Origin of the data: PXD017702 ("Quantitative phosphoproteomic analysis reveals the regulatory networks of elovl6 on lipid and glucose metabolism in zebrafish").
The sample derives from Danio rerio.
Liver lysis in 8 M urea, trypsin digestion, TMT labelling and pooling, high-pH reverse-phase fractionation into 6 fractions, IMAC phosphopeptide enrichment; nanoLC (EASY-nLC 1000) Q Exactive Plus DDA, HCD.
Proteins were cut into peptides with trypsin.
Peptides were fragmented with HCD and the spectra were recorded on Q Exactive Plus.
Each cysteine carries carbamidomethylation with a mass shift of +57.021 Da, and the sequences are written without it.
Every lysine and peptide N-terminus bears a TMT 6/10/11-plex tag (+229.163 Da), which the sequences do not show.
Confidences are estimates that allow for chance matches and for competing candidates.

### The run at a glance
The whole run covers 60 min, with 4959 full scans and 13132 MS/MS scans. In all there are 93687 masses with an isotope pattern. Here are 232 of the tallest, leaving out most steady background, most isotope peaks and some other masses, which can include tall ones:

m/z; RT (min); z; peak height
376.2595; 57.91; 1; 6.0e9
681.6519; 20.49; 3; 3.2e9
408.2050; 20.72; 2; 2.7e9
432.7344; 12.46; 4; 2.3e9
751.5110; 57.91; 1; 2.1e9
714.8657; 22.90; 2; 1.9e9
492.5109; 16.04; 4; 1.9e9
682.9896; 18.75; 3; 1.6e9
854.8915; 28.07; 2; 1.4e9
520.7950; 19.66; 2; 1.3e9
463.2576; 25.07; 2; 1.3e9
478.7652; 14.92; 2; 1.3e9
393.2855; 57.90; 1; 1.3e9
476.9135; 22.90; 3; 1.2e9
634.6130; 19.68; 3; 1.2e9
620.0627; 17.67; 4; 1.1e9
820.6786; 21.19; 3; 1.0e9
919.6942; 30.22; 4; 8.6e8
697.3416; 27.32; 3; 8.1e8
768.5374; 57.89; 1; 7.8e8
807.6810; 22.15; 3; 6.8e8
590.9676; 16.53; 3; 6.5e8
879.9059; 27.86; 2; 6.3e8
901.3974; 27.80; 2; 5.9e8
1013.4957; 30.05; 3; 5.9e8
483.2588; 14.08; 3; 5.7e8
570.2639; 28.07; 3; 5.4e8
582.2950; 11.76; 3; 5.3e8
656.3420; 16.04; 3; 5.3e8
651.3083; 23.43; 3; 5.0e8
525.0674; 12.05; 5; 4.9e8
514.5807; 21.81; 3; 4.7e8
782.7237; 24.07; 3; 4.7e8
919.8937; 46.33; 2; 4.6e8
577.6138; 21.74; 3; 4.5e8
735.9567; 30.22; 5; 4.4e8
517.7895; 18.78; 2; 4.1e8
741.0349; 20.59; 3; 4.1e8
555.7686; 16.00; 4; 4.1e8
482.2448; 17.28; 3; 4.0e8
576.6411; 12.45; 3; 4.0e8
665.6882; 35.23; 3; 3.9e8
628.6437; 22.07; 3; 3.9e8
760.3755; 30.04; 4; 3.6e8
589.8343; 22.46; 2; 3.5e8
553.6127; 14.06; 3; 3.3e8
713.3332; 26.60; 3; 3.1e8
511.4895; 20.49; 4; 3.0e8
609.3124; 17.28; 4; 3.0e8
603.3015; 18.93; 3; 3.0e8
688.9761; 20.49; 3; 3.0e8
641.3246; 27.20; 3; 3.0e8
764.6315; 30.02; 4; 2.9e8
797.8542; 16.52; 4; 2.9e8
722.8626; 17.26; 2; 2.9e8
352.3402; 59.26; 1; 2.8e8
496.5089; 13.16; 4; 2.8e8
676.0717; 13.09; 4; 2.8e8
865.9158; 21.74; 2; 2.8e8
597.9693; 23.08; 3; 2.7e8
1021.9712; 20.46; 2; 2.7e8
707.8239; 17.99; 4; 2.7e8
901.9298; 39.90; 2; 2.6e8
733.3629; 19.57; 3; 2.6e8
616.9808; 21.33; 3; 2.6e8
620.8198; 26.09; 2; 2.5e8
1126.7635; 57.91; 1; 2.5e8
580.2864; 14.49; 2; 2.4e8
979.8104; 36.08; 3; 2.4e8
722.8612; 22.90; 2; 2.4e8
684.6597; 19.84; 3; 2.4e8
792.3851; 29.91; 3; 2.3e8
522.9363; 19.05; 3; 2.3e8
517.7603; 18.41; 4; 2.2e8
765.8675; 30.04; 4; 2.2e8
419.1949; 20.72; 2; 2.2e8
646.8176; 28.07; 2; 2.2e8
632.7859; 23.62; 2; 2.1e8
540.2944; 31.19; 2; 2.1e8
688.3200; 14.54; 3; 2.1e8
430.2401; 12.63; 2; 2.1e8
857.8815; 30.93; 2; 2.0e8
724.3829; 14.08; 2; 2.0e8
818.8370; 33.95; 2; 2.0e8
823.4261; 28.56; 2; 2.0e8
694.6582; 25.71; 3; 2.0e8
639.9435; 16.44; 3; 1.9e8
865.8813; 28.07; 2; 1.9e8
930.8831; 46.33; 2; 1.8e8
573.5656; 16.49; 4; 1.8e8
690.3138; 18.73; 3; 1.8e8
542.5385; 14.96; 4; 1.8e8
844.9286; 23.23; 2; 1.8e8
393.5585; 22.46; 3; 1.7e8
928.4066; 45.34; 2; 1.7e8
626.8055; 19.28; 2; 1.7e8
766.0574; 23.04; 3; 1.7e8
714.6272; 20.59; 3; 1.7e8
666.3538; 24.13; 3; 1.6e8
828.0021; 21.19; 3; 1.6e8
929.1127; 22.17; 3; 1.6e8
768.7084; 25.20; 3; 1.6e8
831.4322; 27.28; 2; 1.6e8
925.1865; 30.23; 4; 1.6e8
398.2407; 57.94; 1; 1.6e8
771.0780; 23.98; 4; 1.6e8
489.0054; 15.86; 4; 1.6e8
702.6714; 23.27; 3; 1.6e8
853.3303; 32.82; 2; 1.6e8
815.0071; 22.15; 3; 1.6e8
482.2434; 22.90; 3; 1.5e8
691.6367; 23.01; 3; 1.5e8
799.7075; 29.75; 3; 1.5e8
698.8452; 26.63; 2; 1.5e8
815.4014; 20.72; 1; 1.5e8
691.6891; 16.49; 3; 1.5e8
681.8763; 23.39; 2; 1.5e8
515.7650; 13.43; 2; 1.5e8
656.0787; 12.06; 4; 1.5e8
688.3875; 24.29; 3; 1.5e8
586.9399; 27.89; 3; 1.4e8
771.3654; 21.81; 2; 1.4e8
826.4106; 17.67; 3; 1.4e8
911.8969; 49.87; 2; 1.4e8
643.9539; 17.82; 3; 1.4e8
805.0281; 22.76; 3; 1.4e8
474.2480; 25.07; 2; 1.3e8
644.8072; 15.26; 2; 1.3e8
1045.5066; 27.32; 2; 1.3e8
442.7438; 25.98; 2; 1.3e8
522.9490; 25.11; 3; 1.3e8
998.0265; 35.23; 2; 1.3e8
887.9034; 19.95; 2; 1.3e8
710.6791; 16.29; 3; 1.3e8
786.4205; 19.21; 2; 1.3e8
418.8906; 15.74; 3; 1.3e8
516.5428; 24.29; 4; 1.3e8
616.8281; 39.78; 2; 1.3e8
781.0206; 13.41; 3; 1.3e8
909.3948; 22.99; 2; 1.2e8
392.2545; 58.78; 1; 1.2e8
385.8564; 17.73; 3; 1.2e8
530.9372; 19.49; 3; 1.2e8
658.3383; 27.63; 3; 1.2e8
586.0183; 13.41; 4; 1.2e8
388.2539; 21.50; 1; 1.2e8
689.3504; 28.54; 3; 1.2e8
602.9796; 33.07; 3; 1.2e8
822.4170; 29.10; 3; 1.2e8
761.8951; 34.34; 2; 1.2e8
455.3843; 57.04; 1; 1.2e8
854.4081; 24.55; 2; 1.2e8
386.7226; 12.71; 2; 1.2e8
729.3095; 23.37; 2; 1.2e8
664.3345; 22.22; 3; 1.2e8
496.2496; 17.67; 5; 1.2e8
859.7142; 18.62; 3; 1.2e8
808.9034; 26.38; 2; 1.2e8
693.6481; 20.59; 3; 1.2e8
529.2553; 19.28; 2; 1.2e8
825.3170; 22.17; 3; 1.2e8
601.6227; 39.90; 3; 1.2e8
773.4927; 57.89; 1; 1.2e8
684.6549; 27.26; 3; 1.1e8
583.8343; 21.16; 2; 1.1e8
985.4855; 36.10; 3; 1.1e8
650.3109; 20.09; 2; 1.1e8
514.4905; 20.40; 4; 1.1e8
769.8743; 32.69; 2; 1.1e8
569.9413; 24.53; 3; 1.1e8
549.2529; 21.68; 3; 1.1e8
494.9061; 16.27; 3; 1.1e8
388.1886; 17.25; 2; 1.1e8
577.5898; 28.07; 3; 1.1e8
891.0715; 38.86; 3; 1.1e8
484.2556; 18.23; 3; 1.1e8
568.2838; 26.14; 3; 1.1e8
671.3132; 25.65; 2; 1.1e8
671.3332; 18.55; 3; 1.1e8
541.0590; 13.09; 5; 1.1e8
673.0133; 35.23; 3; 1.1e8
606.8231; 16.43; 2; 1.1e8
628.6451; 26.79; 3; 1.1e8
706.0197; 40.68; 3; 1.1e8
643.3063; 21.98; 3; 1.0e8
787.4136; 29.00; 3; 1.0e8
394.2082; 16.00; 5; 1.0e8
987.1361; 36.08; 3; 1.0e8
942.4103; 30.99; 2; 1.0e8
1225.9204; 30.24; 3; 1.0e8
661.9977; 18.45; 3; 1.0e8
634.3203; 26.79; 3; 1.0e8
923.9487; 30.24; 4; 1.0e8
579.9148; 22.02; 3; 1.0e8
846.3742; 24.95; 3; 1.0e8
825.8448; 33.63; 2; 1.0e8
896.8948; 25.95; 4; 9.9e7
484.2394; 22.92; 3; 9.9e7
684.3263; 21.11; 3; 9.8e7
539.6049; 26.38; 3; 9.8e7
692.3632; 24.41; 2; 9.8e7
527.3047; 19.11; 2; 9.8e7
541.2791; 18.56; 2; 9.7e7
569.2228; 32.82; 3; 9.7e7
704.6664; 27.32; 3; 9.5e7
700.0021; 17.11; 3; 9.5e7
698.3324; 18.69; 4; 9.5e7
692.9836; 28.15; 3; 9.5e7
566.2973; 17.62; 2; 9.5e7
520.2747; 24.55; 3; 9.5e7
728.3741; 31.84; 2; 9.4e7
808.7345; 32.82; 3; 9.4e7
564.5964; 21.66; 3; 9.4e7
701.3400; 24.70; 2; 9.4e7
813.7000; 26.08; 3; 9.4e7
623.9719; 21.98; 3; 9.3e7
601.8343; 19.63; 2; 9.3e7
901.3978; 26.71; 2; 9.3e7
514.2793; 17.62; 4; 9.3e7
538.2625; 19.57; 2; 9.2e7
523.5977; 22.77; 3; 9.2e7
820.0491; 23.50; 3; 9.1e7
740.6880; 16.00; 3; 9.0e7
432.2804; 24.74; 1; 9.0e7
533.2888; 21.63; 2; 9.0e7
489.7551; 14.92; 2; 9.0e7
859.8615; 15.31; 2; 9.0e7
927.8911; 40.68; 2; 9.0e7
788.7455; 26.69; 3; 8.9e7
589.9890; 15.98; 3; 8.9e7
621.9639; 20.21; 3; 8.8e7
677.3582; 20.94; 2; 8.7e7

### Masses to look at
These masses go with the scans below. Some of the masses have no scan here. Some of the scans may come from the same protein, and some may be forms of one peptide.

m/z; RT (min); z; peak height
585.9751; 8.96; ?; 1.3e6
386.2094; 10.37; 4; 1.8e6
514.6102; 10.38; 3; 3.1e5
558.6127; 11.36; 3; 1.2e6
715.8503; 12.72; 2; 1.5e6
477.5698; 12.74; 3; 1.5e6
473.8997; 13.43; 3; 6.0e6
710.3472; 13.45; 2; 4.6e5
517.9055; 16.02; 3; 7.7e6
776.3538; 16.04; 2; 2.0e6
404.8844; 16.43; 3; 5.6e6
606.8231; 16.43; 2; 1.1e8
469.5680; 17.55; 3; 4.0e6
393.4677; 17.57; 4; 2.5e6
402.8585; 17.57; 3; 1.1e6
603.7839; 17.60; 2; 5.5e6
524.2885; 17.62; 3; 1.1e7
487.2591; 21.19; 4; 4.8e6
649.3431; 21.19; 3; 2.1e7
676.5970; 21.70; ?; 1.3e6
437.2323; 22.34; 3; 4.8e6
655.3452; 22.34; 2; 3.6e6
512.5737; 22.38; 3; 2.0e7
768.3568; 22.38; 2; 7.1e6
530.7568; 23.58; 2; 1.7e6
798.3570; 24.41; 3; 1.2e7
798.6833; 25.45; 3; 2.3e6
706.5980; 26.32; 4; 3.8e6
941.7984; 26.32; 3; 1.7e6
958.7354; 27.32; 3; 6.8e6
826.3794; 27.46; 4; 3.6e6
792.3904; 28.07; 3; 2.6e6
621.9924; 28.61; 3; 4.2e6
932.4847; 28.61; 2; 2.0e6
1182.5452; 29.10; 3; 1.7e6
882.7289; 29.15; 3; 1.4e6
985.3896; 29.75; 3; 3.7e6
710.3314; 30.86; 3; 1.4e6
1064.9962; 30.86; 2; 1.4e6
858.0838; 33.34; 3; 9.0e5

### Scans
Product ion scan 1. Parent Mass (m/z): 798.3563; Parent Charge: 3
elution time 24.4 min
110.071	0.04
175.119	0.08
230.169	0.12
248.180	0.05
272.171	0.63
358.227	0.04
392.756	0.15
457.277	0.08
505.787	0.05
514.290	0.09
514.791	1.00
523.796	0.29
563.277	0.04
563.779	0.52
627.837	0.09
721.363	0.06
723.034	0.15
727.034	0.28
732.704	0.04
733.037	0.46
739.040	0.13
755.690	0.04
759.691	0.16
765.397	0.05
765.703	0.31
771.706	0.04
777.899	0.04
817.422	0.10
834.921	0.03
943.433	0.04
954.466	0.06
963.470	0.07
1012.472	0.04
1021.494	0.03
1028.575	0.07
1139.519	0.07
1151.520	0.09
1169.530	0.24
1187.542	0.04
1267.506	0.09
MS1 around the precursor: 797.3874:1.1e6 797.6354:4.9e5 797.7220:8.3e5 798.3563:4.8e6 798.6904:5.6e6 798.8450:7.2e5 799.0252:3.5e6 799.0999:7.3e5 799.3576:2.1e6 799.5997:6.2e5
Labelled peaks: y1 (175.119) | tag ion (230.169) | y2 (272.171) | b1 (358.227) | b3-H3PO4²⁺ (392.756) | b4-H3PO4²⁺ (457.277) | b5-H3PO4²⁺ (514.791) | b5²⁺ (563.779) | b7-H3PO4²⁺ (627.837) | precursor-H3PO4³⁺ (765.703) | b9-H3PO4²⁺ (777.899) | b10-H3PO4²⁺ (834.921) | y8-H3PO4 (943.433) | b5-H3PO4 (1028.575) | y10-H3PO4 (1169.530) | y10 (1267.506)
Peptide candidates:
1. QKS[Phospho]EDPEWNNTSS[Phospho]PR | 90%
2. QKS[Phospho]EDPEWNNTS[Phospho]SPR | 5%
Too few site-determining ions to place the modification firmly.

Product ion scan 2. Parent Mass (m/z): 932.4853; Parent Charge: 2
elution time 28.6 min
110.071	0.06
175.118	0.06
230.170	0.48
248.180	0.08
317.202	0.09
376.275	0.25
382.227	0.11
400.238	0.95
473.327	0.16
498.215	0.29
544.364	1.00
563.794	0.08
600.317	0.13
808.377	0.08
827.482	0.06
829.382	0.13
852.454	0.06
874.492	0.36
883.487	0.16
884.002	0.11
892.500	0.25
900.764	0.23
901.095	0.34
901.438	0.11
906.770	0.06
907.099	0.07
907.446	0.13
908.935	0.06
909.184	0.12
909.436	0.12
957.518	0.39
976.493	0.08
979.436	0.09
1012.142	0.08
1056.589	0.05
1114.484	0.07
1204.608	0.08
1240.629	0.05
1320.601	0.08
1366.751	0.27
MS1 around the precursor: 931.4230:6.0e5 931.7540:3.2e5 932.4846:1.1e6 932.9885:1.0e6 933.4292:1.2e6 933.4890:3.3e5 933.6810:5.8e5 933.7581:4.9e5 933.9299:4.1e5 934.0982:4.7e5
Labelled peaks: tag ion (230.170) | b1 (317.202) | y1 (376.275) | b2-H3PO4 (400.238) | b2 (498.215) | y3 (544.364) | b5 (808.377) | precursor-H3PO4²⁺ (883.487) | b6 (907.446) | y8 (957.518) | y9 (1056.589) | b11 (1320.601) | y12 (1366.751)
Peptide candidates:
1. ST[Phospho]PVNVPGSGDPAK | 85%

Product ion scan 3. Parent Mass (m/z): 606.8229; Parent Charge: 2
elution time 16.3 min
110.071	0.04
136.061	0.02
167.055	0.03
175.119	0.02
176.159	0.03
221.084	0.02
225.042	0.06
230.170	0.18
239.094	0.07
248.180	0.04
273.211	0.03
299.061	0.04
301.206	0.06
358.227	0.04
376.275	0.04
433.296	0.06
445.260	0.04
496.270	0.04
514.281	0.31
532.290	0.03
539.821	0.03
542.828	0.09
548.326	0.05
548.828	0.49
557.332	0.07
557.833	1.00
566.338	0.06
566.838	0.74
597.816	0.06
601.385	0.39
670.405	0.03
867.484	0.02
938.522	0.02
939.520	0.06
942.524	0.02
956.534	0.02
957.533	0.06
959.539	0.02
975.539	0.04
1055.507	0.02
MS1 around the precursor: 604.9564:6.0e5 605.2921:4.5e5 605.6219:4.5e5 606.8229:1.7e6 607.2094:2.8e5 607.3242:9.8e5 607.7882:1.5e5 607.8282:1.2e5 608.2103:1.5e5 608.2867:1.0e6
Labelled peaks: tag ion (230.170) | a1 (273.211) | b1 (301.206) | b2 (358.227) | y1 (376.275) | y2 (433.296) | b3 (445.260) | b4-H3PO4 (514.281) | precursor-H3PO4²⁺ (557.833) | precursor-H2O²⁺ (597.816) | y4 (601.385) | y5-H3PO4 (670.405)
Peptide candidates:
1. AGSS[Phospho]PAGK | 99%

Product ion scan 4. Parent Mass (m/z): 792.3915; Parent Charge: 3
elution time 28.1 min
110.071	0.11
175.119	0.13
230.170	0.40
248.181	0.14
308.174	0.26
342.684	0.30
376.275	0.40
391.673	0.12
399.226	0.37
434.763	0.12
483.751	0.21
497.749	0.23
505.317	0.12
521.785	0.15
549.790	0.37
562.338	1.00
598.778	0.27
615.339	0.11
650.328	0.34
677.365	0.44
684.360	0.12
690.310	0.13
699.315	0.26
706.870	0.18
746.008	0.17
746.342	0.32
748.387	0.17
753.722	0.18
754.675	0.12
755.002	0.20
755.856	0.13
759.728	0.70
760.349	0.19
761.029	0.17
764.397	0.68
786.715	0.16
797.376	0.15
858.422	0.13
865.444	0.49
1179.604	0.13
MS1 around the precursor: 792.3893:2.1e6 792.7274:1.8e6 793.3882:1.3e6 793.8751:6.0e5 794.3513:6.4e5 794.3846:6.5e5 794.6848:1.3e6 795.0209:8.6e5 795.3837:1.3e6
Labelled peaks: tag ion (230.170) | b3²⁺ (308.174) | b4-H3PO4²⁺ (342.684) | y1 (376.275) | b4²⁺ (391.673) | b5-H3PO4²⁺ (399.226) | b6²⁺ (497.749) | y2 (505.317) | b8-H3PO4²⁺ (549.790) | y3 (562.338) | b8²⁺ (598.778) | b3 (615.339) | b10-H3PO4²⁺ (650.328) | y4 (677.365) | b4-H3PO4 (684.360) | b10-H2O²⁺ (690.310) | b10²⁺ (699.315) | b11-H3PO4²⁺ (706.870) | b11²⁺ (755.856) | precursor-H3PO4³⁺ (759.728) | y5 (764.397) | precursor-NH3³⁺ (786.715) | b12-H2O²⁺ (797.376) | b14-H3PO4²⁺ (858.422) | y6 (865.444) | y9 (1179.604)
Peptide candidates:
1. NRDS[Phospho]LVSDSNLTSN[Deamidated]GEK | 90%

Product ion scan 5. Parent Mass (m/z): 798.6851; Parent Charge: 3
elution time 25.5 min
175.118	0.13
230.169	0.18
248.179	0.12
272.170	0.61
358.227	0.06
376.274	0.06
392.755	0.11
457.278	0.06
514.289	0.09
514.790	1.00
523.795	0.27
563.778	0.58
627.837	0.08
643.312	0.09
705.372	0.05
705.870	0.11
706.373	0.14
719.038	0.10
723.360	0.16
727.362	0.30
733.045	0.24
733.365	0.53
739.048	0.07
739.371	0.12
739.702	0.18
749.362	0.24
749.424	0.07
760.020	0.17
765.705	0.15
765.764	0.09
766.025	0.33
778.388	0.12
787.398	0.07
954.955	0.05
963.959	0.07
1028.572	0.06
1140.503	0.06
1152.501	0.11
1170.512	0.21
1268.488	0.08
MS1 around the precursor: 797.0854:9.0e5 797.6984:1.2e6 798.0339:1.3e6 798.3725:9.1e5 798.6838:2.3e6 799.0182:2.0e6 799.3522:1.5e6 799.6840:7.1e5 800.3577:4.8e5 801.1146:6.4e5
Relative to scan 1, this peptide measures about 0.99 Da heavier. Shared peaks include that scan's b1, b5²⁺, y1 and y2. Shifted by that mass: that scan's y10 to 1268.488.
Labelled peaks: y1 (175.118) | tag ion (230.169) | y2 (272.170) | b1 (358.227) | b3-H3PO4²⁺ (392.755) | b4-H3PO4²⁺ (457.278) | b5-H3PO4²⁺ (514.790) | b5²⁺ (563.778) | b7-H3PO4²⁺ (627.837) | y6-H3PO4 (643.312) | precursor-H3PO4³⁺ (766.025) | b9-H3PO4²⁺ (778.388) | b5-H3PO4 (1028.572) | y10-H3PO4 (1170.512) | y10 (1268.488)
Peptide candidates:
1. QKS[Phospho]EDPEWN[Deamidated]NT[Phospho]SSPR | 85%

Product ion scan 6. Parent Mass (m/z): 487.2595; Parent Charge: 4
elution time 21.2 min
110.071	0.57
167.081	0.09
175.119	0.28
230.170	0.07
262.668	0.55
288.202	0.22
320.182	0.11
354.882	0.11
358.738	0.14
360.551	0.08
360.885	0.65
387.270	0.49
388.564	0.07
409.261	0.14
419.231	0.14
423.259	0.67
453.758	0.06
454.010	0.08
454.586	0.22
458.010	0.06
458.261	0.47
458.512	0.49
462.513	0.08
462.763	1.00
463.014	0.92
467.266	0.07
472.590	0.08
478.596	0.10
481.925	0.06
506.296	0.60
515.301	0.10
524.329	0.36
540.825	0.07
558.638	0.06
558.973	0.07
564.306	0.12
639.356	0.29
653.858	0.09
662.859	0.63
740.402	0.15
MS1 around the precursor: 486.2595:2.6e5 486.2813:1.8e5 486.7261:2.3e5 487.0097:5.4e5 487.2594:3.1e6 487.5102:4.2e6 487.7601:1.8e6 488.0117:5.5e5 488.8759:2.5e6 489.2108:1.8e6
Labelled peaks: H immonium (110.071) | y1 (175.119) | tag ion (230.170) | y4²⁺ (262.668) | y2 (288.202) | y5²⁺ (320.182) | b2²⁺ (358.738) | y3 (387.270) | y7²⁺ (419.231) | b3²⁺ (423.259) | precursor-H3PO4⁴⁺ (462.763) | precursor-H3PO4⁴⁺ iso1 (463.014) | b5-H3PO4²⁺ (506.296) | y4 (524.329) | y5 (639.356) | b8-H3PO4²⁺ (662.859) | y6 (740.402)
Peptide candidates:
1. EKEPS[Phospho]PTDHVIR | 99%

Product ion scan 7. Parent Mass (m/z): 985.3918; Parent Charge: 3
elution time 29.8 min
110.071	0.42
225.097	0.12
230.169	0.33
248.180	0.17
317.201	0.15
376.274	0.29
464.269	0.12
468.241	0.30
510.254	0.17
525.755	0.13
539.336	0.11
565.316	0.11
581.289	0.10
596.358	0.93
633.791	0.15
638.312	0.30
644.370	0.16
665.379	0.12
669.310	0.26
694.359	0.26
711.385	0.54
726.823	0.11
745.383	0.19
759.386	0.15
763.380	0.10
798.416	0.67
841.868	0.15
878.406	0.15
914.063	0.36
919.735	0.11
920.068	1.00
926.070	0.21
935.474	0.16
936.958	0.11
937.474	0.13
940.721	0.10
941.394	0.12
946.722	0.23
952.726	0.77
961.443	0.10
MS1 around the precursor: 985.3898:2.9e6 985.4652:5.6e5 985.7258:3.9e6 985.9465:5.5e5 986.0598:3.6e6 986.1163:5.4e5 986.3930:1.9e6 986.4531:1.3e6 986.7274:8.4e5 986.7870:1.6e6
Labelled peaks: H immonium (110.071) | internal-HS (225.097) | tag ion (230.169) | b1 (317.201) | y1 (376.274) | b2 (464.269) | y6²⁺ (468.241) | y7²⁺ (525.755) | y2 (539.336) | b3 (565.316) | y3 (596.358) | y9²⁺ (633.791) | y10²⁺ (669.310) | b4 (694.359) | y4 (711.385) | y11²⁺ (726.823) | b5-H3PO4 (763.380) | y5 (798.416) | y13²⁺ (841.868) | b6-H3PO4 (878.406) | y6 (935.474) | precursor-H3PO4³⁺ (952.726)
Peptide candidates:
1. SFTES[Phospho]DT[Phospho]DTEDASEDHSN[Deamidated]GYK | 90%

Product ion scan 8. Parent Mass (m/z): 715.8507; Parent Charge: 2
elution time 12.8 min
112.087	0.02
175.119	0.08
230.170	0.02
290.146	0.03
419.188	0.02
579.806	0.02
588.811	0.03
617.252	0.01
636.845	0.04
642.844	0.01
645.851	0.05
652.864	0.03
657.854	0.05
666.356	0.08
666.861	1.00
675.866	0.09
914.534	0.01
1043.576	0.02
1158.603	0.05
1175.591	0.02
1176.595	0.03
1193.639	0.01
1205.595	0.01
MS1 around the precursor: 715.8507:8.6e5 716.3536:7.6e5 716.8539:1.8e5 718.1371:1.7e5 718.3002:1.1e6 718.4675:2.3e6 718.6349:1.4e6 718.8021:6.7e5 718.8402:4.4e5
Labelled peaks: R-NH3 immonium (112.087) | y1 (175.119) | tag ion (230.170) | y2 (290.146) | y3 (419.188) | b6-H3PO4²⁺ (579.806) | y5-H3PO4 (617.252) | precursor-H3PO4²⁺ (666.861) | b4-H3PO4 (914.534) | b5-H3PO4 (1043.576) | b6-H3PO4 (1158.603)
Peptide candidates:
1. KES[Phospho]EEDR | 90%

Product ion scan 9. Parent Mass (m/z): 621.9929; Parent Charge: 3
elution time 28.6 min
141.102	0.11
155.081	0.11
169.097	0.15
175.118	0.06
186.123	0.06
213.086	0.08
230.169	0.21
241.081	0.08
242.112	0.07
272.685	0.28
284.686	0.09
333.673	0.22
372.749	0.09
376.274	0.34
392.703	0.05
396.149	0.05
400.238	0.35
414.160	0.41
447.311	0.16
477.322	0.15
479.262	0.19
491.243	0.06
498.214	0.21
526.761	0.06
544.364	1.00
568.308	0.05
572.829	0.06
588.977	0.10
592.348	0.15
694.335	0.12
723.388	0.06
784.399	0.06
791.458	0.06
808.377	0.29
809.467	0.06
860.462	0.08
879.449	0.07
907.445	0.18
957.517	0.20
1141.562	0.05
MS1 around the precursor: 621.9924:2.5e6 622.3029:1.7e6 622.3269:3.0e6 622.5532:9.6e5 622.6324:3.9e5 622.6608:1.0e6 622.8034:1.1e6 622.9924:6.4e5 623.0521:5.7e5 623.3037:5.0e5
The same neutral mass as scan 2, in a different charge state and at about the same time. Shared peaks include that scan's b2, b5, b6, y1, y3 and y8.
Labelled peaks: internal-PA-CO (141.102) | internal-PG (155.081) | internal-PA (169.097) | internal-DP (213.086) | tag ion (230.169) | internal-PGS (242.112) | y3²⁺ (272.685) | y1 (376.274) | b2-H3PO4 (400.238) | internal-PGSGD (414.160) | y2 (447.311) | y8²⁺ (479.262) | b2 (498.214) | y3 (544.364) | b4 (694.335) | b5 (808.377) | b6-H3PO4 (809.467) | y7 (860.462) | a6 (879.449) | b6 (907.445) | y8 (957.517)
Peptide candidates:
1. ST[Phospho]PVNVPGSGDPAK | 70%
2. S[Phospho]TPVNVPGSGDPAK | 30%
Too few site-determining ions to place the modification firmly.

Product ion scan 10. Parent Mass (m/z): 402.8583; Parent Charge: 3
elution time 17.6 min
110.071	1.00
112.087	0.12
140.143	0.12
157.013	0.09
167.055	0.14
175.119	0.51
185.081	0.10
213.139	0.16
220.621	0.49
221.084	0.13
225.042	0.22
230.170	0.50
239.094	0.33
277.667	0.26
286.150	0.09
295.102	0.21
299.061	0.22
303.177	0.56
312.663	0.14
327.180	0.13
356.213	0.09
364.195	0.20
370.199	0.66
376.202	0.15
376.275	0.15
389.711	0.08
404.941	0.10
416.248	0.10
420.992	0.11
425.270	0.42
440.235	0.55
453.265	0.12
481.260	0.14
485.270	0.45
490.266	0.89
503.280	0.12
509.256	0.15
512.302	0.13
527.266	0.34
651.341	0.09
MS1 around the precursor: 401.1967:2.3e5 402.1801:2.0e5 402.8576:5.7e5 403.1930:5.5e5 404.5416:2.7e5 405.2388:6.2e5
Labelled peaks: H immonium (110.071) | R-NH3 immonium (112.087) | y1 (175.119) | y3²⁺ (220.621) | tag ion (230.170) | y2-NH3 (286.150) | y2 (303.177) | y5²⁺ (312.663) | precursor-H3PO4³⁺ (370.199) | b1 (416.248) | y3 (440.235) | b2-H3PO4 (485.270) | y4-H2O (509.256) | y4 (527.266)
Peptide candidates:
1. WS[Phospho]PSHQR | 95%

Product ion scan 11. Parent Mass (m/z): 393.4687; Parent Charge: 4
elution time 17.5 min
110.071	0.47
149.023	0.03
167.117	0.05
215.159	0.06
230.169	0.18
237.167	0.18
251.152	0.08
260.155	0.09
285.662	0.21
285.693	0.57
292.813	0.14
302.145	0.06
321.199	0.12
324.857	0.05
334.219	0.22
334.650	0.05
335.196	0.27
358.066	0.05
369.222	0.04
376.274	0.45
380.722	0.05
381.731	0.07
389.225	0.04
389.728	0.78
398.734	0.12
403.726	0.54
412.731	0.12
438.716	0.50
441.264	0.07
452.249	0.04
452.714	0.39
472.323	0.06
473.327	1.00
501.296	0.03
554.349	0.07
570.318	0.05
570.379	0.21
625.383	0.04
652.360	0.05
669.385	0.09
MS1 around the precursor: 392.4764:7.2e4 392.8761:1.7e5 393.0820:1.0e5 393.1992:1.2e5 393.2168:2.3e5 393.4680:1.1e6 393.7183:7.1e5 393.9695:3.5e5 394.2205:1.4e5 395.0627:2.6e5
Labelled peaks: H immonium (110.071) | tag ion (230.169) | y2²⁺ (237.167) | b2²⁺ (251.152) | b3-H3PO4²⁺ (285.662) | y3²⁺ (285.693) | b5³⁺ (302.145) | y4²⁺ (334.219) | b3²⁺ (334.650) | b4-H3PO4²⁺ (335.196) | y1 (376.274) | b5-H3PO4²⁺ (403.726) | b6-H3PO4²⁺ (452.249) | b5²⁺ (452.714) | y2 (473.327) | b2 (501.296) | b3-H3PO4 (570.318) | y3 (570.379) | b4-H3PO4 (669.385)
Peptide candidates:
1. RDS[Phospho]VHPPPK | 99%

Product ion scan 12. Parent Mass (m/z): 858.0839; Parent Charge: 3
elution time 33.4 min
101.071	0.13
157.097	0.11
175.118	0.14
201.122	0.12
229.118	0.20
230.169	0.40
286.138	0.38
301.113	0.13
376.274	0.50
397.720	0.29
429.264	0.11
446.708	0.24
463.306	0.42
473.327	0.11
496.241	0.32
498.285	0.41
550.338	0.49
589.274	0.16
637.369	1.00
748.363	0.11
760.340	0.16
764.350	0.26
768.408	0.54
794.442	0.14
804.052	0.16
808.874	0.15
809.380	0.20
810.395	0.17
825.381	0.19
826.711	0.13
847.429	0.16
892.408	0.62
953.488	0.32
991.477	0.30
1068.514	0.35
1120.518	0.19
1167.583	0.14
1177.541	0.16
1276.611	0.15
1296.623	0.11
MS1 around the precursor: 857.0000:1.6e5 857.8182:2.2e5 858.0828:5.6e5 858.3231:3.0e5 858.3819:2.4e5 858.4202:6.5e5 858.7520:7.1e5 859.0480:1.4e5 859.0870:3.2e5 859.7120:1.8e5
Labelled peaks: Q immonium (101.071) | internal-GV (157.097) | internal-VE-CO (201.122) | internal-VE (229.118) | tag ion (230.169) | internal-VEG (286.138) | internal-DGQ (301.113) | y1 (376.274) | b2 (429.264) | y2 (463.306) | b3-H3PO4 (498.285) | y3 (550.338) | y4 (637.369) | b5 (764.350) | y5 (768.408) | b6 (892.408) | y7 (953.488) | b7 (991.477) | y8 (1068.514) | b8 (1120.518) | y9 (1167.583) | b9 (1177.541) | b10 (1276.611) | y10 (1296.623)
Peptide candidates:
1. AQS[Phospho]PAQVEGVEVDGQMSSSK | 99%

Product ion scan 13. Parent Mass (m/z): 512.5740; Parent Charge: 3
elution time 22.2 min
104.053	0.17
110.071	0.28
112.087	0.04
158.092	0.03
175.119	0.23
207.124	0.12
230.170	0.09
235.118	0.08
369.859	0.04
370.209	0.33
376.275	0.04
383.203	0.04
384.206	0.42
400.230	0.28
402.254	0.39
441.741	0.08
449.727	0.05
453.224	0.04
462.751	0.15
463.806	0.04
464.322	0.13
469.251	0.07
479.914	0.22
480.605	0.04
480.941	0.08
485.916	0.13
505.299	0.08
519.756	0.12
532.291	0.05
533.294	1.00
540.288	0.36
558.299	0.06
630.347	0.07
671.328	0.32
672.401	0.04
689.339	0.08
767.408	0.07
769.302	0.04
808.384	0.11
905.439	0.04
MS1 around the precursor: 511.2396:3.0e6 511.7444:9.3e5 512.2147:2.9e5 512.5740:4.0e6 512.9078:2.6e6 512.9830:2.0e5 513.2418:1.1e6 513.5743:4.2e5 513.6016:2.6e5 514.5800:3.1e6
Labelled peaks: M immonium (104.053) | H immonium (110.071) | R-NH3 immonium (112.087) | y1-NH3 (158.092) | y1 (175.119) | internal-PH-CO (207.124) | tag ion (230.170) | internal-PH (235.118) | y3-NH3 (383.203) | b5²⁺ (384.206) | y3 (400.230) | b2 (402.254) | b6²⁺ (449.727) | y8-H3PO4²⁺ (453.224) | y4-H3PO4 (469.251) | precursor-H3PO4³⁺ (479.914) | a3 (505.299) | b8-H3PO4²⁺ (519.756) | b3 (533.294) | y5-H3PO4 (540.288) | b4 (630.347) | y6-H3PO4 (671.328) | b5 (767.408) | y6 (769.302) | y7-H3PO4 (808.384) | y8-H3PO4 (905.439)
Peptide candidates:
1. TAMPHMAS[Phospho]PQR | 99%

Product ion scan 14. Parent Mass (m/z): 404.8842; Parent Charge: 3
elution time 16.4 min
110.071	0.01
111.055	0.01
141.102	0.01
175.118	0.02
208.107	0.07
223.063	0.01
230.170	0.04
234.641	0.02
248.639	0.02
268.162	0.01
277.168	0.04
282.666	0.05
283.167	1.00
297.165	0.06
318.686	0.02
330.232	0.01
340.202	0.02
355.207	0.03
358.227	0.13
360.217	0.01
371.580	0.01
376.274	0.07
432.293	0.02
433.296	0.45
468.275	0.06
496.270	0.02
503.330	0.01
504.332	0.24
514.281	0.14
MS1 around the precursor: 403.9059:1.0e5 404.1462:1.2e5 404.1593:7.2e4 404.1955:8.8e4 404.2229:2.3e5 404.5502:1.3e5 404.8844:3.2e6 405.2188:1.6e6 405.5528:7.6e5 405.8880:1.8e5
Same neutral mass as scan 3, at another charge and at about the same time. The peaks in common include scan 3's b2, y1 and y2.
Labelled peaks: tag ion (230.170) | a2 (330.232) | b2 (358.227) | y1 (376.274) | y2 (433.296) | y3 (504.332) | b4-H3PO4 (514.281)
Peptide candidates:
1. AGSS[Phospho]PAGK | 80%
2. AGS[Phospho]SPAGK | 20%
Too few site-determining ions to place the modification firmly.

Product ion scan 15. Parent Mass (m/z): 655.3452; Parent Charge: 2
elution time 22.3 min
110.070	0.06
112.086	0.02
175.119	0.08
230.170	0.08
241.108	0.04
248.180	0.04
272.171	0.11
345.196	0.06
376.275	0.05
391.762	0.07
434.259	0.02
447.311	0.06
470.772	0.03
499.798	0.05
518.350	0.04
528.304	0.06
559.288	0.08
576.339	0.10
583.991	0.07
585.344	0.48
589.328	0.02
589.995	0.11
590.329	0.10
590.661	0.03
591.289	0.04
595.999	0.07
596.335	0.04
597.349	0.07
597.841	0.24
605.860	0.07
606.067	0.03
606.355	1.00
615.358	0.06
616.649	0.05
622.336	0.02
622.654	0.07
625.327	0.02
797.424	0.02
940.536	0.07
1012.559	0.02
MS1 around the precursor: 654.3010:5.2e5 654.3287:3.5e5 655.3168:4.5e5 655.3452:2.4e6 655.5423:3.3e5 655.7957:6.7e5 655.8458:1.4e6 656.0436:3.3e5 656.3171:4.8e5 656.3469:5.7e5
Labelled peaks: R-NH3 immonium (112.086) | y1 (175.119) | tag ion (230.170) | y2 (272.171) | b1 (345.196) | y8-H3PO4²⁺ (434.259) | b7-H3PO4²⁺ (470.772) | b8-H2O²⁺ (559.288) | precursor-H3PO4²⁺ (606.355) | b7-H3PO4 (940.536)
Peptide candidates:
1. DLSGRLS[Phospho]PR | 75%
2. DLS[Phospho]GRLSPR | 15%
Too few site-determining ions to place the modification firmly.

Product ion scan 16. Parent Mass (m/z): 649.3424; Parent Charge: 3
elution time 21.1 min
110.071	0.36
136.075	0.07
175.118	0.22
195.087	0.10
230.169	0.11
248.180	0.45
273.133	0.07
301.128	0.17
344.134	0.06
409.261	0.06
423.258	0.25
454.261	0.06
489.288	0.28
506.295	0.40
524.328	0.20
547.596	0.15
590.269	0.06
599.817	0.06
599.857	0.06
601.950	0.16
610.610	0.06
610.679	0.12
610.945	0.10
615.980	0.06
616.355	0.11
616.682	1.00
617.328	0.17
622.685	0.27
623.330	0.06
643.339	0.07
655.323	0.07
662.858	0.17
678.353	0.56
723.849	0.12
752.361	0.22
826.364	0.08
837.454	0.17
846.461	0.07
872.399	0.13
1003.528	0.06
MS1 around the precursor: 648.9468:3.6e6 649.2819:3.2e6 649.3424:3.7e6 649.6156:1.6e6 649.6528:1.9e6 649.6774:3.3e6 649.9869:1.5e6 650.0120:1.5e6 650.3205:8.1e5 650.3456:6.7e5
The same neutral mass as scan 6, in a different charge state and at about the same time. The peaks in common include that scan's b3²⁺, y1 and y4.
Labelled peaks: H immonium (110.071) | y1 (175.118) | tag ion (230.169) | b3²⁺ (423.258) | b5-H3PO4²⁺ (506.295) | y4 (524.328) | precursor-H3PO4³⁺ (616.682) | precursor-H2O³⁺ (643.339) | b8-H3PO4²⁺ (662.858) | y7 (837.454) | y9-H3PO4 (1003.528)
Peptide candidates:
1. EKEPS[Phospho]PTDHVIR | 90%

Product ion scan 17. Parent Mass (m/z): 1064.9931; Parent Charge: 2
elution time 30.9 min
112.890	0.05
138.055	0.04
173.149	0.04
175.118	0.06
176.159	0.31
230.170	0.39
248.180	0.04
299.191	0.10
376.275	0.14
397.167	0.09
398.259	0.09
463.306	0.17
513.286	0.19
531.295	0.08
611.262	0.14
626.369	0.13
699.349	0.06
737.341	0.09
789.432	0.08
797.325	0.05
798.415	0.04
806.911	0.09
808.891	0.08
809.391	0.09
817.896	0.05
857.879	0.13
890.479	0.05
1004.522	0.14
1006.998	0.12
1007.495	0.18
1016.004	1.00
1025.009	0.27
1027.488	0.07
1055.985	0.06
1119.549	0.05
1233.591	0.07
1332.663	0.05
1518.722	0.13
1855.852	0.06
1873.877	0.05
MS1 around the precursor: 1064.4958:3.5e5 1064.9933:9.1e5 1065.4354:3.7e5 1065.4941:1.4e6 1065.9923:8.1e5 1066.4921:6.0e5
Labelled peaks: tag ion (230.170) | y1 (376.275) | b1 (397.167) | b2-H3PO4 (398.259) | y2 (463.306) | b3-H3PO4 (513.286) | b3 (611.262) | y3 (626.369) | b5-H3PO4 (699.349) | y4 (789.432) | b5 (797.325) | b6-H3PO4 (798.415) | y5 (890.479) | y6 (1004.522) | precursor-H3PO4²⁺ (1016.004) | b8-H3PO4 (1027.488) | precursor-H2O²⁺ (1055.985) | y7 (1119.549) | y8 (1233.591) | y9 (1332.663) | y11 (1518.722)
Peptide candidates:
1. S[Phospho]VDGEVNDNTYYSK | 99%

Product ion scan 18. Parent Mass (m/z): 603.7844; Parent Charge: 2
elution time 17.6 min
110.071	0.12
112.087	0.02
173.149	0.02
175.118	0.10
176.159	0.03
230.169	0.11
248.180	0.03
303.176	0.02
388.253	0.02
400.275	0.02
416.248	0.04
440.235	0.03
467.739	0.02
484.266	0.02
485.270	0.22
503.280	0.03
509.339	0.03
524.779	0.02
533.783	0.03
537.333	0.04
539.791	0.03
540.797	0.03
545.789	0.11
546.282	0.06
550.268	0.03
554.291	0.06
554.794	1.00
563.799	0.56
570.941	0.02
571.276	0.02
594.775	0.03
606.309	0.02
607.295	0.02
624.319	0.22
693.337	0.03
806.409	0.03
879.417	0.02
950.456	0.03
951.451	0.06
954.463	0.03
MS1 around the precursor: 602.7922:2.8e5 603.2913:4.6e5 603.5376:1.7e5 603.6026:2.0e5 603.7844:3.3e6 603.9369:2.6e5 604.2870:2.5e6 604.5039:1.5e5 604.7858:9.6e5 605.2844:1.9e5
The same neutral mass as scan 10, at another charge and at about the same time. The peaks in common include that scan's b1, y1, y2 and y3.
Labelled peaks: H immonium (110.071) | R-NH3 immonium (112.087) | y1 (175.118) | tag ion (230.169) | y2 (303.176) | a1 (388.253) | b1 (416.248) | y3 (440.235) | b6-H3PO4²⁺ (467.739) | b2-H3PO4 (485.270) | precursor-H3PO4²⁺ (554.794) | precursor-H2O²⁺ (594.775) | y5-H2O (606.309) | y5-NH3 (607.295) | y5 (624.319) | y6-H3PO4 (693.337) | b5-H3PO4 (806.409)
Peptide candidates:
1. WS[Phospho]PSHQR | 98%

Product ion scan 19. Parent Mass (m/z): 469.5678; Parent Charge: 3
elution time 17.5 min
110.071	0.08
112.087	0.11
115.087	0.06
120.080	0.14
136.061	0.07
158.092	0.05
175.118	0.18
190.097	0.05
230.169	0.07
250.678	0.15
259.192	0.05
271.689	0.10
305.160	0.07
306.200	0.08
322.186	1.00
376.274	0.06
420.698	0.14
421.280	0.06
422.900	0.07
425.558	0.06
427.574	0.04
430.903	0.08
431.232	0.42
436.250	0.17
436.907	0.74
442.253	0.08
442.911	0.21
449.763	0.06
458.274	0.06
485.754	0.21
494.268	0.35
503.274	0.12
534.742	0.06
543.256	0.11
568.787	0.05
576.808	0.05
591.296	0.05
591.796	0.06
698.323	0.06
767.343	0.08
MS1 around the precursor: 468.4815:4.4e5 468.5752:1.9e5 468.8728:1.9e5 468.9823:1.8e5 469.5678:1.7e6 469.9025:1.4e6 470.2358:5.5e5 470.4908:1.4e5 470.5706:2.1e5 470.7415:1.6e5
Labelled peaks: R-NH3 immonium (112.087) | F immonium (120.080) | y1-NH3 (158.092) | y1 (175.118) | tag ion (230.169) | b2²⁺ (271.689) | y2-NH3 (305.160) | b3-H3PO4²⁺ (306.200) | y2 (322.186) | precursor-H3PO4³⁺ (436.907) | b6-H3PO4²⁺ (494.268) | b6-NH3²⁺ (534.742) | b6²⁺ (543.256) | y5 (698.323) | y6-H3PO4 (767.343)
Peptide candidates:
1. RRS[Phospho]FNDFR | 99%

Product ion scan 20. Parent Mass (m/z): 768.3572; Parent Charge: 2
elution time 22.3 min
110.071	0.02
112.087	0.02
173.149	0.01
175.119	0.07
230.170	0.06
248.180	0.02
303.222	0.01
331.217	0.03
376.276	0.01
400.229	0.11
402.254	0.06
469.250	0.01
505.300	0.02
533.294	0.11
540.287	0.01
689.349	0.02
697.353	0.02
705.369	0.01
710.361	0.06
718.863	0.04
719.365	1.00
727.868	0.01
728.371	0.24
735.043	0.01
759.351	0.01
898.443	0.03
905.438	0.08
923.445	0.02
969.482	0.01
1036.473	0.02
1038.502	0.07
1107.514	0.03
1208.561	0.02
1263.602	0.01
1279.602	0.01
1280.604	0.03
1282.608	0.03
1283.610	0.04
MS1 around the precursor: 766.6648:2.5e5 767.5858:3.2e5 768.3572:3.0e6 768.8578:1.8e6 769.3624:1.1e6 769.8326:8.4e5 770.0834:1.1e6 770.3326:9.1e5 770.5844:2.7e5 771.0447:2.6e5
Same neutral mass as scan 13, at another charge and at about the same time. Recurring here: that scan's b2, b3, y1 and y3.
Labelled peaks: H immonium (110.071) | R-NH3 immonium (112.087) | y1 (175.119) | tag ion (230.170) | a1 (303.222) | b1 (331.217) | y3 (400.229) | b2 (402.254) | y4-H3PO4 (469.250) | a3 (505.300) | b3 (533.294) | y5-H3PO4 (540.287) | precursor-H3PO4²⁺ (719.365) | precursor-H2O²⁺ (759.351) | b6 (898.443) | y8-H3PO4 (905.438) | b7 (969.482) | y9-H3PO4 (1036.473) | b8-H3PO4 (1038.502) | y10-H3PO4 (1107.514) | b10-H3PO4 (1263.602)
Peptide candidates:
1. TAMPHMAS[Phospho]PQR | 99%

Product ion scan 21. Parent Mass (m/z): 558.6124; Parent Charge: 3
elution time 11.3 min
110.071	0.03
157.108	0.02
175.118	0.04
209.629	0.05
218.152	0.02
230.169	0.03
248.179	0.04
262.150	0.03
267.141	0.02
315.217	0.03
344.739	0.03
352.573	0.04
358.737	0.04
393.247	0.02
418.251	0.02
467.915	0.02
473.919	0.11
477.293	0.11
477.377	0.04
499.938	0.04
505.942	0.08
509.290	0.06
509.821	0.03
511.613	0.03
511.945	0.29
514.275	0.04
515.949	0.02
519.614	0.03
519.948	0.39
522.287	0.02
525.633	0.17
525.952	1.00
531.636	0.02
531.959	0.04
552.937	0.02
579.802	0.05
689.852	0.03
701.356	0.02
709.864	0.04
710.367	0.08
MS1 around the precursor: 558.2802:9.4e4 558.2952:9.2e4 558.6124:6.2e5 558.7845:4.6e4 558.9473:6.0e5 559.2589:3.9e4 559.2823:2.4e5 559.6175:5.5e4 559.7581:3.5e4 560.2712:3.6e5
Labelled peaks: y1-H2O (157.108) | y1 (175.118) | y3²⁺ (209.629) | tag ion (230.169) | y2 (262.150) | y4²⁺ (267.141) | b2²⁺ (358.737) | b3-H3PO4²⁺ (393.247) | y3 (418.251) | b5-H3PO4²⁺ (522.287) | precursor-H3PO4³⁺ (525.952) | precursor-NH3³⁺ (552.937) | b6-H3PO4²⁺ (579.802)
Peptide candidates:
1. KES[Phospho]EEDRSR | 99%

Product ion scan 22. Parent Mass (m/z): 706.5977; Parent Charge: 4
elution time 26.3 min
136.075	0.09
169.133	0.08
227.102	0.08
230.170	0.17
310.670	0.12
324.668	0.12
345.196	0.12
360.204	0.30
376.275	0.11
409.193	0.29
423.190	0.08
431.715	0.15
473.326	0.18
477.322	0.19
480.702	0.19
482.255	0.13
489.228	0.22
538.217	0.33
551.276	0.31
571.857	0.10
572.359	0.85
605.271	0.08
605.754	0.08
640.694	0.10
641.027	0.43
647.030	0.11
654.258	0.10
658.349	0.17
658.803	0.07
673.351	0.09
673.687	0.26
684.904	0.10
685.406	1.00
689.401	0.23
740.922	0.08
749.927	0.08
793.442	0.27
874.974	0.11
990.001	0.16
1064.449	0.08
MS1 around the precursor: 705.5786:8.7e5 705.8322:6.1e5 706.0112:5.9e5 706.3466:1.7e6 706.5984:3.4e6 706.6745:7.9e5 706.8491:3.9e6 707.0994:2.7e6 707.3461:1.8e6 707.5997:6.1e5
Labelled peaks: Y immonium (136.075) | internal-EP (227.102) | tag ion (230.170) | b4-H3PO4²⁺ (324.668) | b1 (345.196) | y1 (376.275) | b5²⁺ (423.190) | b6-H3PO4²⁺ (431.715) | y2 (477.322) | b6²⁺ (480.702) | b2 (482.255) | b7-H3PO4²⁺ (489.228) | b7²⁺ (538.217) | b3-H3PO4 (551.276) | y6²⁺ (572.359) | b9-H2O²⁺ (654.258) | y8²⁺ (685.406) | y4 (689.401) | y9-H2O²⁺ (740.922) | y9²⁺ (749.927) | y10²⁺ (793.442) | y11²⁺ (874.974) | y13²⁺ (990.001)
Peptide candidates:
1. N[Deamidated]HS[Phospho]PVDDYSEPEPKPDTK | 90%

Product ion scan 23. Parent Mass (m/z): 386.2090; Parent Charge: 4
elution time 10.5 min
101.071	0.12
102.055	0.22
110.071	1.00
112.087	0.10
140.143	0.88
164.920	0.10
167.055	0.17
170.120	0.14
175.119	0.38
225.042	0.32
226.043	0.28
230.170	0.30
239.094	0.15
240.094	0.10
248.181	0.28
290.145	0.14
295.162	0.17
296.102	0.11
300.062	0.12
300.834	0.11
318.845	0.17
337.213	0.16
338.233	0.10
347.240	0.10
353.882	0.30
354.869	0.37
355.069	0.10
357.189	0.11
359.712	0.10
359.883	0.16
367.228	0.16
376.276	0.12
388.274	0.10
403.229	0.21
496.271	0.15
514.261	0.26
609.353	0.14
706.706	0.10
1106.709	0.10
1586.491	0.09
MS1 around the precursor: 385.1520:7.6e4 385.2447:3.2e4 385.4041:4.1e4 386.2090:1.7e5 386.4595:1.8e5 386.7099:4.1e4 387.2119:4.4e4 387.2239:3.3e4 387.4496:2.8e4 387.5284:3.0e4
Labelled peaks: Q immonium (101.071) | E immonium (102.055) | H immonium (110.071) | R-NH3 immonium (112.087) | y1 (175.119) | tag ion (230.170) | y2 (290.145) | b5³⁺ (295.162) | b1 (367.228) | y3 (403.229) | b2 (496.271) | y4-NH3 (514.261) | b3 (609.353)
Peptide candidates:
1. HELHHGAQLDR | 99%

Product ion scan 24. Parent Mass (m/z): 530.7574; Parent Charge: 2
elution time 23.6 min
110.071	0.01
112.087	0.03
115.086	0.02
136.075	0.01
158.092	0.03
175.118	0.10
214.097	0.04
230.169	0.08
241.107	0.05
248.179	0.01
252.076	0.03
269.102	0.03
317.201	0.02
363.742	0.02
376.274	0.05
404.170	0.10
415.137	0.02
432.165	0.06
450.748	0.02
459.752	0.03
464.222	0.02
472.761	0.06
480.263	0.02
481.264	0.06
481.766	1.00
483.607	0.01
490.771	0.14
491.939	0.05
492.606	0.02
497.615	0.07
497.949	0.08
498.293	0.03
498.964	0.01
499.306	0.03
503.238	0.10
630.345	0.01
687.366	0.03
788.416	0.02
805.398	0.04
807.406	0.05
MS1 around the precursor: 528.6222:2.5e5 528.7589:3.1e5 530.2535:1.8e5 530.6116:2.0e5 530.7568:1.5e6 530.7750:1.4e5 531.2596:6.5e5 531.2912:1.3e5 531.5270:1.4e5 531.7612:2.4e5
Labelled peaks: R-NH3 immonium (112.087) | y1-NH3 (158.092) | y1 (175.118) | tag ion (230.169) | b1 (317.201) | y4 (464.222) | precursor-H3PO4²⁺ (481.766) | b3-H3PO4 (499.306) | b4-H3PO4 (630.345) | b5-H3PO4 (687.366) | b6-H3PO4 (788.416)
Peptide candidates:
1. SLS[Phospho]MGTR | 80%
2. S[Phospho]LSMGTR | 5%
Too few site-determining ions to place the modification firmly.

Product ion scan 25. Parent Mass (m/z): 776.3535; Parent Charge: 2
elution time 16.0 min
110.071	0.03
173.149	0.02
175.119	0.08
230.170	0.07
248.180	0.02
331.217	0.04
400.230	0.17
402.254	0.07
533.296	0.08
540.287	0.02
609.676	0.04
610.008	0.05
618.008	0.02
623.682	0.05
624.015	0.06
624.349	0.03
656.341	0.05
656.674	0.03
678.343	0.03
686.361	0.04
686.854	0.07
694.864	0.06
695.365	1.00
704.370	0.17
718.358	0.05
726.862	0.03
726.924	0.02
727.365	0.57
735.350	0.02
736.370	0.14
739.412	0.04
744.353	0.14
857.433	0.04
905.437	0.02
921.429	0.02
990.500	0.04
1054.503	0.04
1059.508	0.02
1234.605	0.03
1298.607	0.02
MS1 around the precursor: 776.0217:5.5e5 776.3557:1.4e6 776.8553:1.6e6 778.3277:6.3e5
Against scan 13, this peptide measures about 15.99 Da heavier. Recurring here: scan 13's b2, b3, y1 and y3.
Labelled peaks: H immonium (110.071) | y1 (175.119) | tag ion (230.170) | b1 (331.217) | y3 (400.230) | b2 (402.254) | b3 (533.296) | y5-H3PO4 (540.287) | precursor-H3PO4²⁺ (727.365) | precursor-CH4SO²⁺ (744.353) | y8-H3PO4 (921.429) | b8-H3PO4 (1054.503)
Peptide candidates:
1. TAMPHM[Oxidation]AS[Phospho]PQR | 95%

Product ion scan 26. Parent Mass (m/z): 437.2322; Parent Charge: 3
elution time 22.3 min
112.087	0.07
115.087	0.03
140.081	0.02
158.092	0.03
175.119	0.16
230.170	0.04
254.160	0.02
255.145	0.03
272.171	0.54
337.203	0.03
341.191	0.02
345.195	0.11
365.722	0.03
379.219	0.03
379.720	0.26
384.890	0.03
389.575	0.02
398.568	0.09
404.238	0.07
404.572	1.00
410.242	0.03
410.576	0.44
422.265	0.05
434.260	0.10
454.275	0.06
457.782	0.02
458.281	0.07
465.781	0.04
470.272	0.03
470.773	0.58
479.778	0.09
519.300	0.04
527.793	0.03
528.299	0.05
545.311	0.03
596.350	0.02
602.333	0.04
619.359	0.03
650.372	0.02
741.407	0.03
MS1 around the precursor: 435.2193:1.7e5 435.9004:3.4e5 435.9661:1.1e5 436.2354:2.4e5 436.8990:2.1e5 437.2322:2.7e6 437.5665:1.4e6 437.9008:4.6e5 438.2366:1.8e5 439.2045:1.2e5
Labelled peaks: R-NH3 immonium (112.087) | y1-NH3 (158.092) | y1 (175.119) | tag ion (230.170) | y2-H2O (254.160) | y2-NH3 (255.145) | y2 (272.171) | y3-H3PO4 (341.191) | b1 (345.195) | b5²⁺ (379.720) | precursor-H3PO4³⁺ (404.572) | y8-H3PO4²⁺ (434.260) | y4-H3PO4 (454.275) | b2 (458.281) | b7-H3PO4²⁺ (470.773) | b8-H3PO4²⁺ (519.300) | b3 (545.311) | b4 (602.333) | b5-NH3 (741.407)
Peptide candidates:
1. DLSGRLS[Phospho]PR | 99%

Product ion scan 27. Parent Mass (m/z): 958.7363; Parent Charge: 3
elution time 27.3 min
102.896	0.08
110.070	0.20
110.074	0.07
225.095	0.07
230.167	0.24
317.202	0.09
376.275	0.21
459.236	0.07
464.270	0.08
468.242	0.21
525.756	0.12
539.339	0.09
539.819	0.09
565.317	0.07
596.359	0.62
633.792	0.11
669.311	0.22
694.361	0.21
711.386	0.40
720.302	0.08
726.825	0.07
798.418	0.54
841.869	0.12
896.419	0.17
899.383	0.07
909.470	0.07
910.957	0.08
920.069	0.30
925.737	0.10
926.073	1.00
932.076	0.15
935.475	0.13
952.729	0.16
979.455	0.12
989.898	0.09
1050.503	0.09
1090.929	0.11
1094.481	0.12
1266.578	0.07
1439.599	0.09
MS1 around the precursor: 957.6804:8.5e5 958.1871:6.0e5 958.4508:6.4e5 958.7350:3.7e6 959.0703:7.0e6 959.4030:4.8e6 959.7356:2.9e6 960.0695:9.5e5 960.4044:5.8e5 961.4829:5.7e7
Relative to scan 7, the neutral mass is about 79.97 Da lighter. Shared peaks include scan 7's y5, y6, y6²⁺, y7²⁺, y9²⁺, y10²⁺, y11²⁺ and y13²⁺.
Labelled peaks: H immonium (110.070) | b1 (317.202) | y1 (376.275) | y6-H2O²⁺ (459.236) | b2 (464.270) | y6²⁺ (468.242) | y7²⁺ (525.756) | y2 (539.339) | b3 (565.317) | y3 (596.359) | y9²⁺ (633.792) | y10²⁺ (669.311) | b4 (694.361) | y4 (711.386) | y11²⁺ (726.825) | y5 (798.418) | y13²⁺ (841.869) | b6 (896.419) | y14²⁺ (899.383) | precursor-H3PO4³⁺ (926.073) | y6 (935.475) | precursor-H2O³⁺ (952.729) | b7-H3PO4 (979.455) | y15²⁺ (989.898) | y7 (1050.503) | b8-H3PO4 (1094.481) | y9 (1266.578) | b11-H3PO4 (1439.599)
Peptide candidates:
1. SFTESDT[Phospho]DTEDASEDHSN[Deamidated]GYK | 90%

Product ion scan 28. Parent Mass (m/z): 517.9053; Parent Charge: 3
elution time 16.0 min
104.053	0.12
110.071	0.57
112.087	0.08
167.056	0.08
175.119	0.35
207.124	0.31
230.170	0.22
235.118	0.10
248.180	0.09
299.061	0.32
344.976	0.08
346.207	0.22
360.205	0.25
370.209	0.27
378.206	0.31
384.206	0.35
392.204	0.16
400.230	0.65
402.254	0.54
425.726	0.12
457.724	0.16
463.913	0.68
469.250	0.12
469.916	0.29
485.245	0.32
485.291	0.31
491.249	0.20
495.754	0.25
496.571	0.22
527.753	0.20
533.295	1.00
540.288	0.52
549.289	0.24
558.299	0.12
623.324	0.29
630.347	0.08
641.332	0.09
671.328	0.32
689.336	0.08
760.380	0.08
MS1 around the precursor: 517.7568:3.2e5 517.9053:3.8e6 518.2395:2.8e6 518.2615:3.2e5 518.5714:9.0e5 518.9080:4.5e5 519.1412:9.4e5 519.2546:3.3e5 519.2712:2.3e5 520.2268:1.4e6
Same neutral mass as scan 25, in a different charge state and at about the same time. Recurring here: that scan's b2, b3, y1 and y3.
Labelled peaks: M immonium (104.053) | H immonium (110.071) | R-NH3 immonium (112.087) | y1 (175.119) | internal-PH-CO (207.124) | tag ion (230.170) | internal-PH (235.118) | b5²⁺ (384.206) | y3 (400.230) | b2 (402.254) | b6²⁺ (457.724) | y4-H3PO4 (469.250) | precursor-H3PO4³⁺ (485.245) | precursor-CH4SO³⁺ (496.571) | b8-H3PO4²⁺ (527.753) | b3 (533.295) | y5-H3PO4 (540.288) | b4 (630.347)
Peptide candidates:
1. TAMPHM[Oxidation]AS[Phospho]PQR | 65%
2. TAM[Oxidation]PHMAS[Phospho]PQR | 30%
Too few site-determining ions to place the modification firmly.

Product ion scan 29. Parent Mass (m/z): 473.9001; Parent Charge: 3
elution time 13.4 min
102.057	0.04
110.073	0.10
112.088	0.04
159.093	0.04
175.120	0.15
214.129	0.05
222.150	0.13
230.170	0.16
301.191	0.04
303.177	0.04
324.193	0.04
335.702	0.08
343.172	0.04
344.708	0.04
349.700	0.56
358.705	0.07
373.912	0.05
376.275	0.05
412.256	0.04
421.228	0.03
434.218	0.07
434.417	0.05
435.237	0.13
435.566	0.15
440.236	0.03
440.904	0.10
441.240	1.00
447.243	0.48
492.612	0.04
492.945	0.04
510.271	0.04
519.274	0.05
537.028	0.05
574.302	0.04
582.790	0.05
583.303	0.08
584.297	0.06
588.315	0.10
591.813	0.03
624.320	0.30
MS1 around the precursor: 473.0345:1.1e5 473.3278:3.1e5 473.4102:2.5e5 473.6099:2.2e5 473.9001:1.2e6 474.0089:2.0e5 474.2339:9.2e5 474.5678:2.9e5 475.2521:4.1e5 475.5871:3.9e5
Against scan 18, the neutral mass is about 213.12 Da heavier. Recurring here: that scan's y1, y2, y3 and y5.
Labelled peaks: H immonium (110.073) | R-NH3 immonium (112.088) | W immonium (159.093) | y1 (175.120) | b2²⁺ (222.150) | tag ion (230.170) | y2 (303.177) | b4-H3PO4²⁺ (349.700) | y3 (440.236) | precursor-H3PO4³⁺ (441.240) | b7-H3PO4²⁺ (510.271) | b8-H3PO4²⁺ (574.302) | y5 (624.320)
Peptide candidates:
1. GRWS[Phospho]PSHQR | 99%

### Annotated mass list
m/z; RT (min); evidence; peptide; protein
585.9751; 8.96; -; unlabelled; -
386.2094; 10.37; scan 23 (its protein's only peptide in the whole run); HELHHGAQLDR; hpx (rests on one peptide)
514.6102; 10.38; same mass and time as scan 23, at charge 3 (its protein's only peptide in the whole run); HELHHGAQLDR; hpx (rests on one peptide)
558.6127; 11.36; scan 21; KES[Phospho]EEDRSR; nhsl1b
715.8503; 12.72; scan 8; KES[Phospho]EEDR; nhsl1b
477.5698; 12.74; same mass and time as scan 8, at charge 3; KES[Phospho]EEDR; nhsl1b
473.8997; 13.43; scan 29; GRWS[Phospho]PSHQR; Msx2-interacting protein (F1Q618)
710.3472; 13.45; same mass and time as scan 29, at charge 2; GRWS[Phospho]PSHQR; Msx2-interacting protein (F1Q618)
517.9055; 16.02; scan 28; TAMPHM[Oxidation]AS[Phospho]PQR (site uncertain); Msx2-interacting protein (F1Q618)
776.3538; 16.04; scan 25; TAMPHM[Oxidation]AS[Phospho]PQR; Msx2-interacting protein (F1Q618)
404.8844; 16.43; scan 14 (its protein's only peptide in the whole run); AGSS[Phospho]PAGK (site uncertain); psmd1 (rests on one peptide)
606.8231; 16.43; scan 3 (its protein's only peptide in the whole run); AGSS[Phospho]PAGK; psmd1 (rests on one peptide)
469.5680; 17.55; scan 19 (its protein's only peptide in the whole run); RRS[Phospho]FNDFR; pi4kaa (rests on one peptide)
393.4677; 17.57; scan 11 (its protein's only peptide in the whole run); RDS[Phospho]VHPPPK; clmna (rests on one peptide)
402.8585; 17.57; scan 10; WS[Phospho]PSHQR; Msx2-interacting protein (F1Q618)
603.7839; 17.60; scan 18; WS[Phospho]PSHQR; Msx2-interacting protein (F1Q618)
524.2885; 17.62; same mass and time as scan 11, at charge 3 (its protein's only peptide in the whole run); RDS[Phospho]VHPPPK; clmna (rests on one peptide)
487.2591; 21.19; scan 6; EKEPS[Phospho]PTDHVIR; Msx2-interacting protein (F1Q618)
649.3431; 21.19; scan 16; EKEPS[Phospho]PTDHVIR; Msx2-interacting protein (F1Q618)
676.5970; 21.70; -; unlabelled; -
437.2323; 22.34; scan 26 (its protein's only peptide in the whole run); DLSGRLS[Phospho]PR; hivep2a (rests on one peptide)
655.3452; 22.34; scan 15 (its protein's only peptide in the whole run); DLSGRLS[Phospho]PR (site uncertain); hivep2a (rests on one peptide)
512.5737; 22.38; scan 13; TAMPHMAS[Phospho]PQR; Msx2-interacting protein (F1Q618)
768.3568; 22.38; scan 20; TAMPHMAS[Phospho]PQR; Msx2-interacting protein (F1Q618)
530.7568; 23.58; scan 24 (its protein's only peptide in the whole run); SLS[Phospho]MGTR (site uncertain); si:ch211-195h23.3 (rests on one peptide)
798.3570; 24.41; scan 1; QKS[Phospho]EDPEWNNTSS[Phospho]PR (site uncertain); Msx2-interacting protein (F1Q618)
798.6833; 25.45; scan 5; QKS[Phospho]EDPEWN[Deamidated]NT[Phospho]SSPR; Msx2-interacting protein (F1Q618)
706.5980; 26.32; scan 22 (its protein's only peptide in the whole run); N[Deamidated]HS[Phospho]PVDDYSEPEPKPDTK; ckap5 (rests on one peptide)
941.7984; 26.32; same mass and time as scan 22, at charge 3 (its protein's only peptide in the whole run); N[Deamidated]HS[Phospho]PVDDYSEPEPKPDTK; ckap5 (rests on one peptide)
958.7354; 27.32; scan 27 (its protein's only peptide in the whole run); SFTESDT[Phospho]DTEDASEDHSN[Deamidated]GYK; clmna (rests on one peptide)
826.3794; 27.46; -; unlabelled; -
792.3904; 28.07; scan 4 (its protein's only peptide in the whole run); NRDS[Phospho]LVSDSNLTSN[Deamidated]GEK; ecscr (rests on one peptide)
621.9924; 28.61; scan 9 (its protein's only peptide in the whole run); ST[Phospho]PVNVPGSGDPAK (site uncertain); eps15l1a (rests on one peptide)
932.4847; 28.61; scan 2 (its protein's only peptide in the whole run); ST[Phospho]PVNVPGSGDPAK; eps15l1a (rests on one peptide)
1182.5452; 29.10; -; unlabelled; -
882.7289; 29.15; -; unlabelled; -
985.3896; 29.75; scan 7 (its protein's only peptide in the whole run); SFTES[Phospho]DT[Phospho]DTEDASEDHSN[Deamidated]GYK; clmna (rests on one peptide)
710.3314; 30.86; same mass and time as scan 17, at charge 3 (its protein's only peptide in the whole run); S[Phospho]VDGEVNDNTYYSK; flvcr2b (rests on one peptide)
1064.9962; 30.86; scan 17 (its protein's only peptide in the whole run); S[Phospho]VDGEVNDNTYYSK; flvcr2b (rests on one peptide)
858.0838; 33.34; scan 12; AQS[Phospho]PAQVEGVEVDGQMSSSK; nhsl1b

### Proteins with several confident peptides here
- Scans 1, 5, 6, 10, 13, 16, 18, 20, 25, 28 and 29: 5 peptides of Msx2-interacting protein (si:ch1073-335m2.2, F1Q618). These scans cover residues 720-728, 869-880, 1145-1159 and 2889-2899 of its 3139 residues.
- Scans 7, 11 and 27: 2 peptides of Calmin (clmna, A0A8M1RE43). These scans cover residues 333-341 and 929-949 of its 1103 residues.
- Scans 8, 12 and 21: 3 peptides of NHS-like 1b (nhsl1b, E7EXR7). These scans cover residues 218-237 and 1410-1418 of its 1606 residues.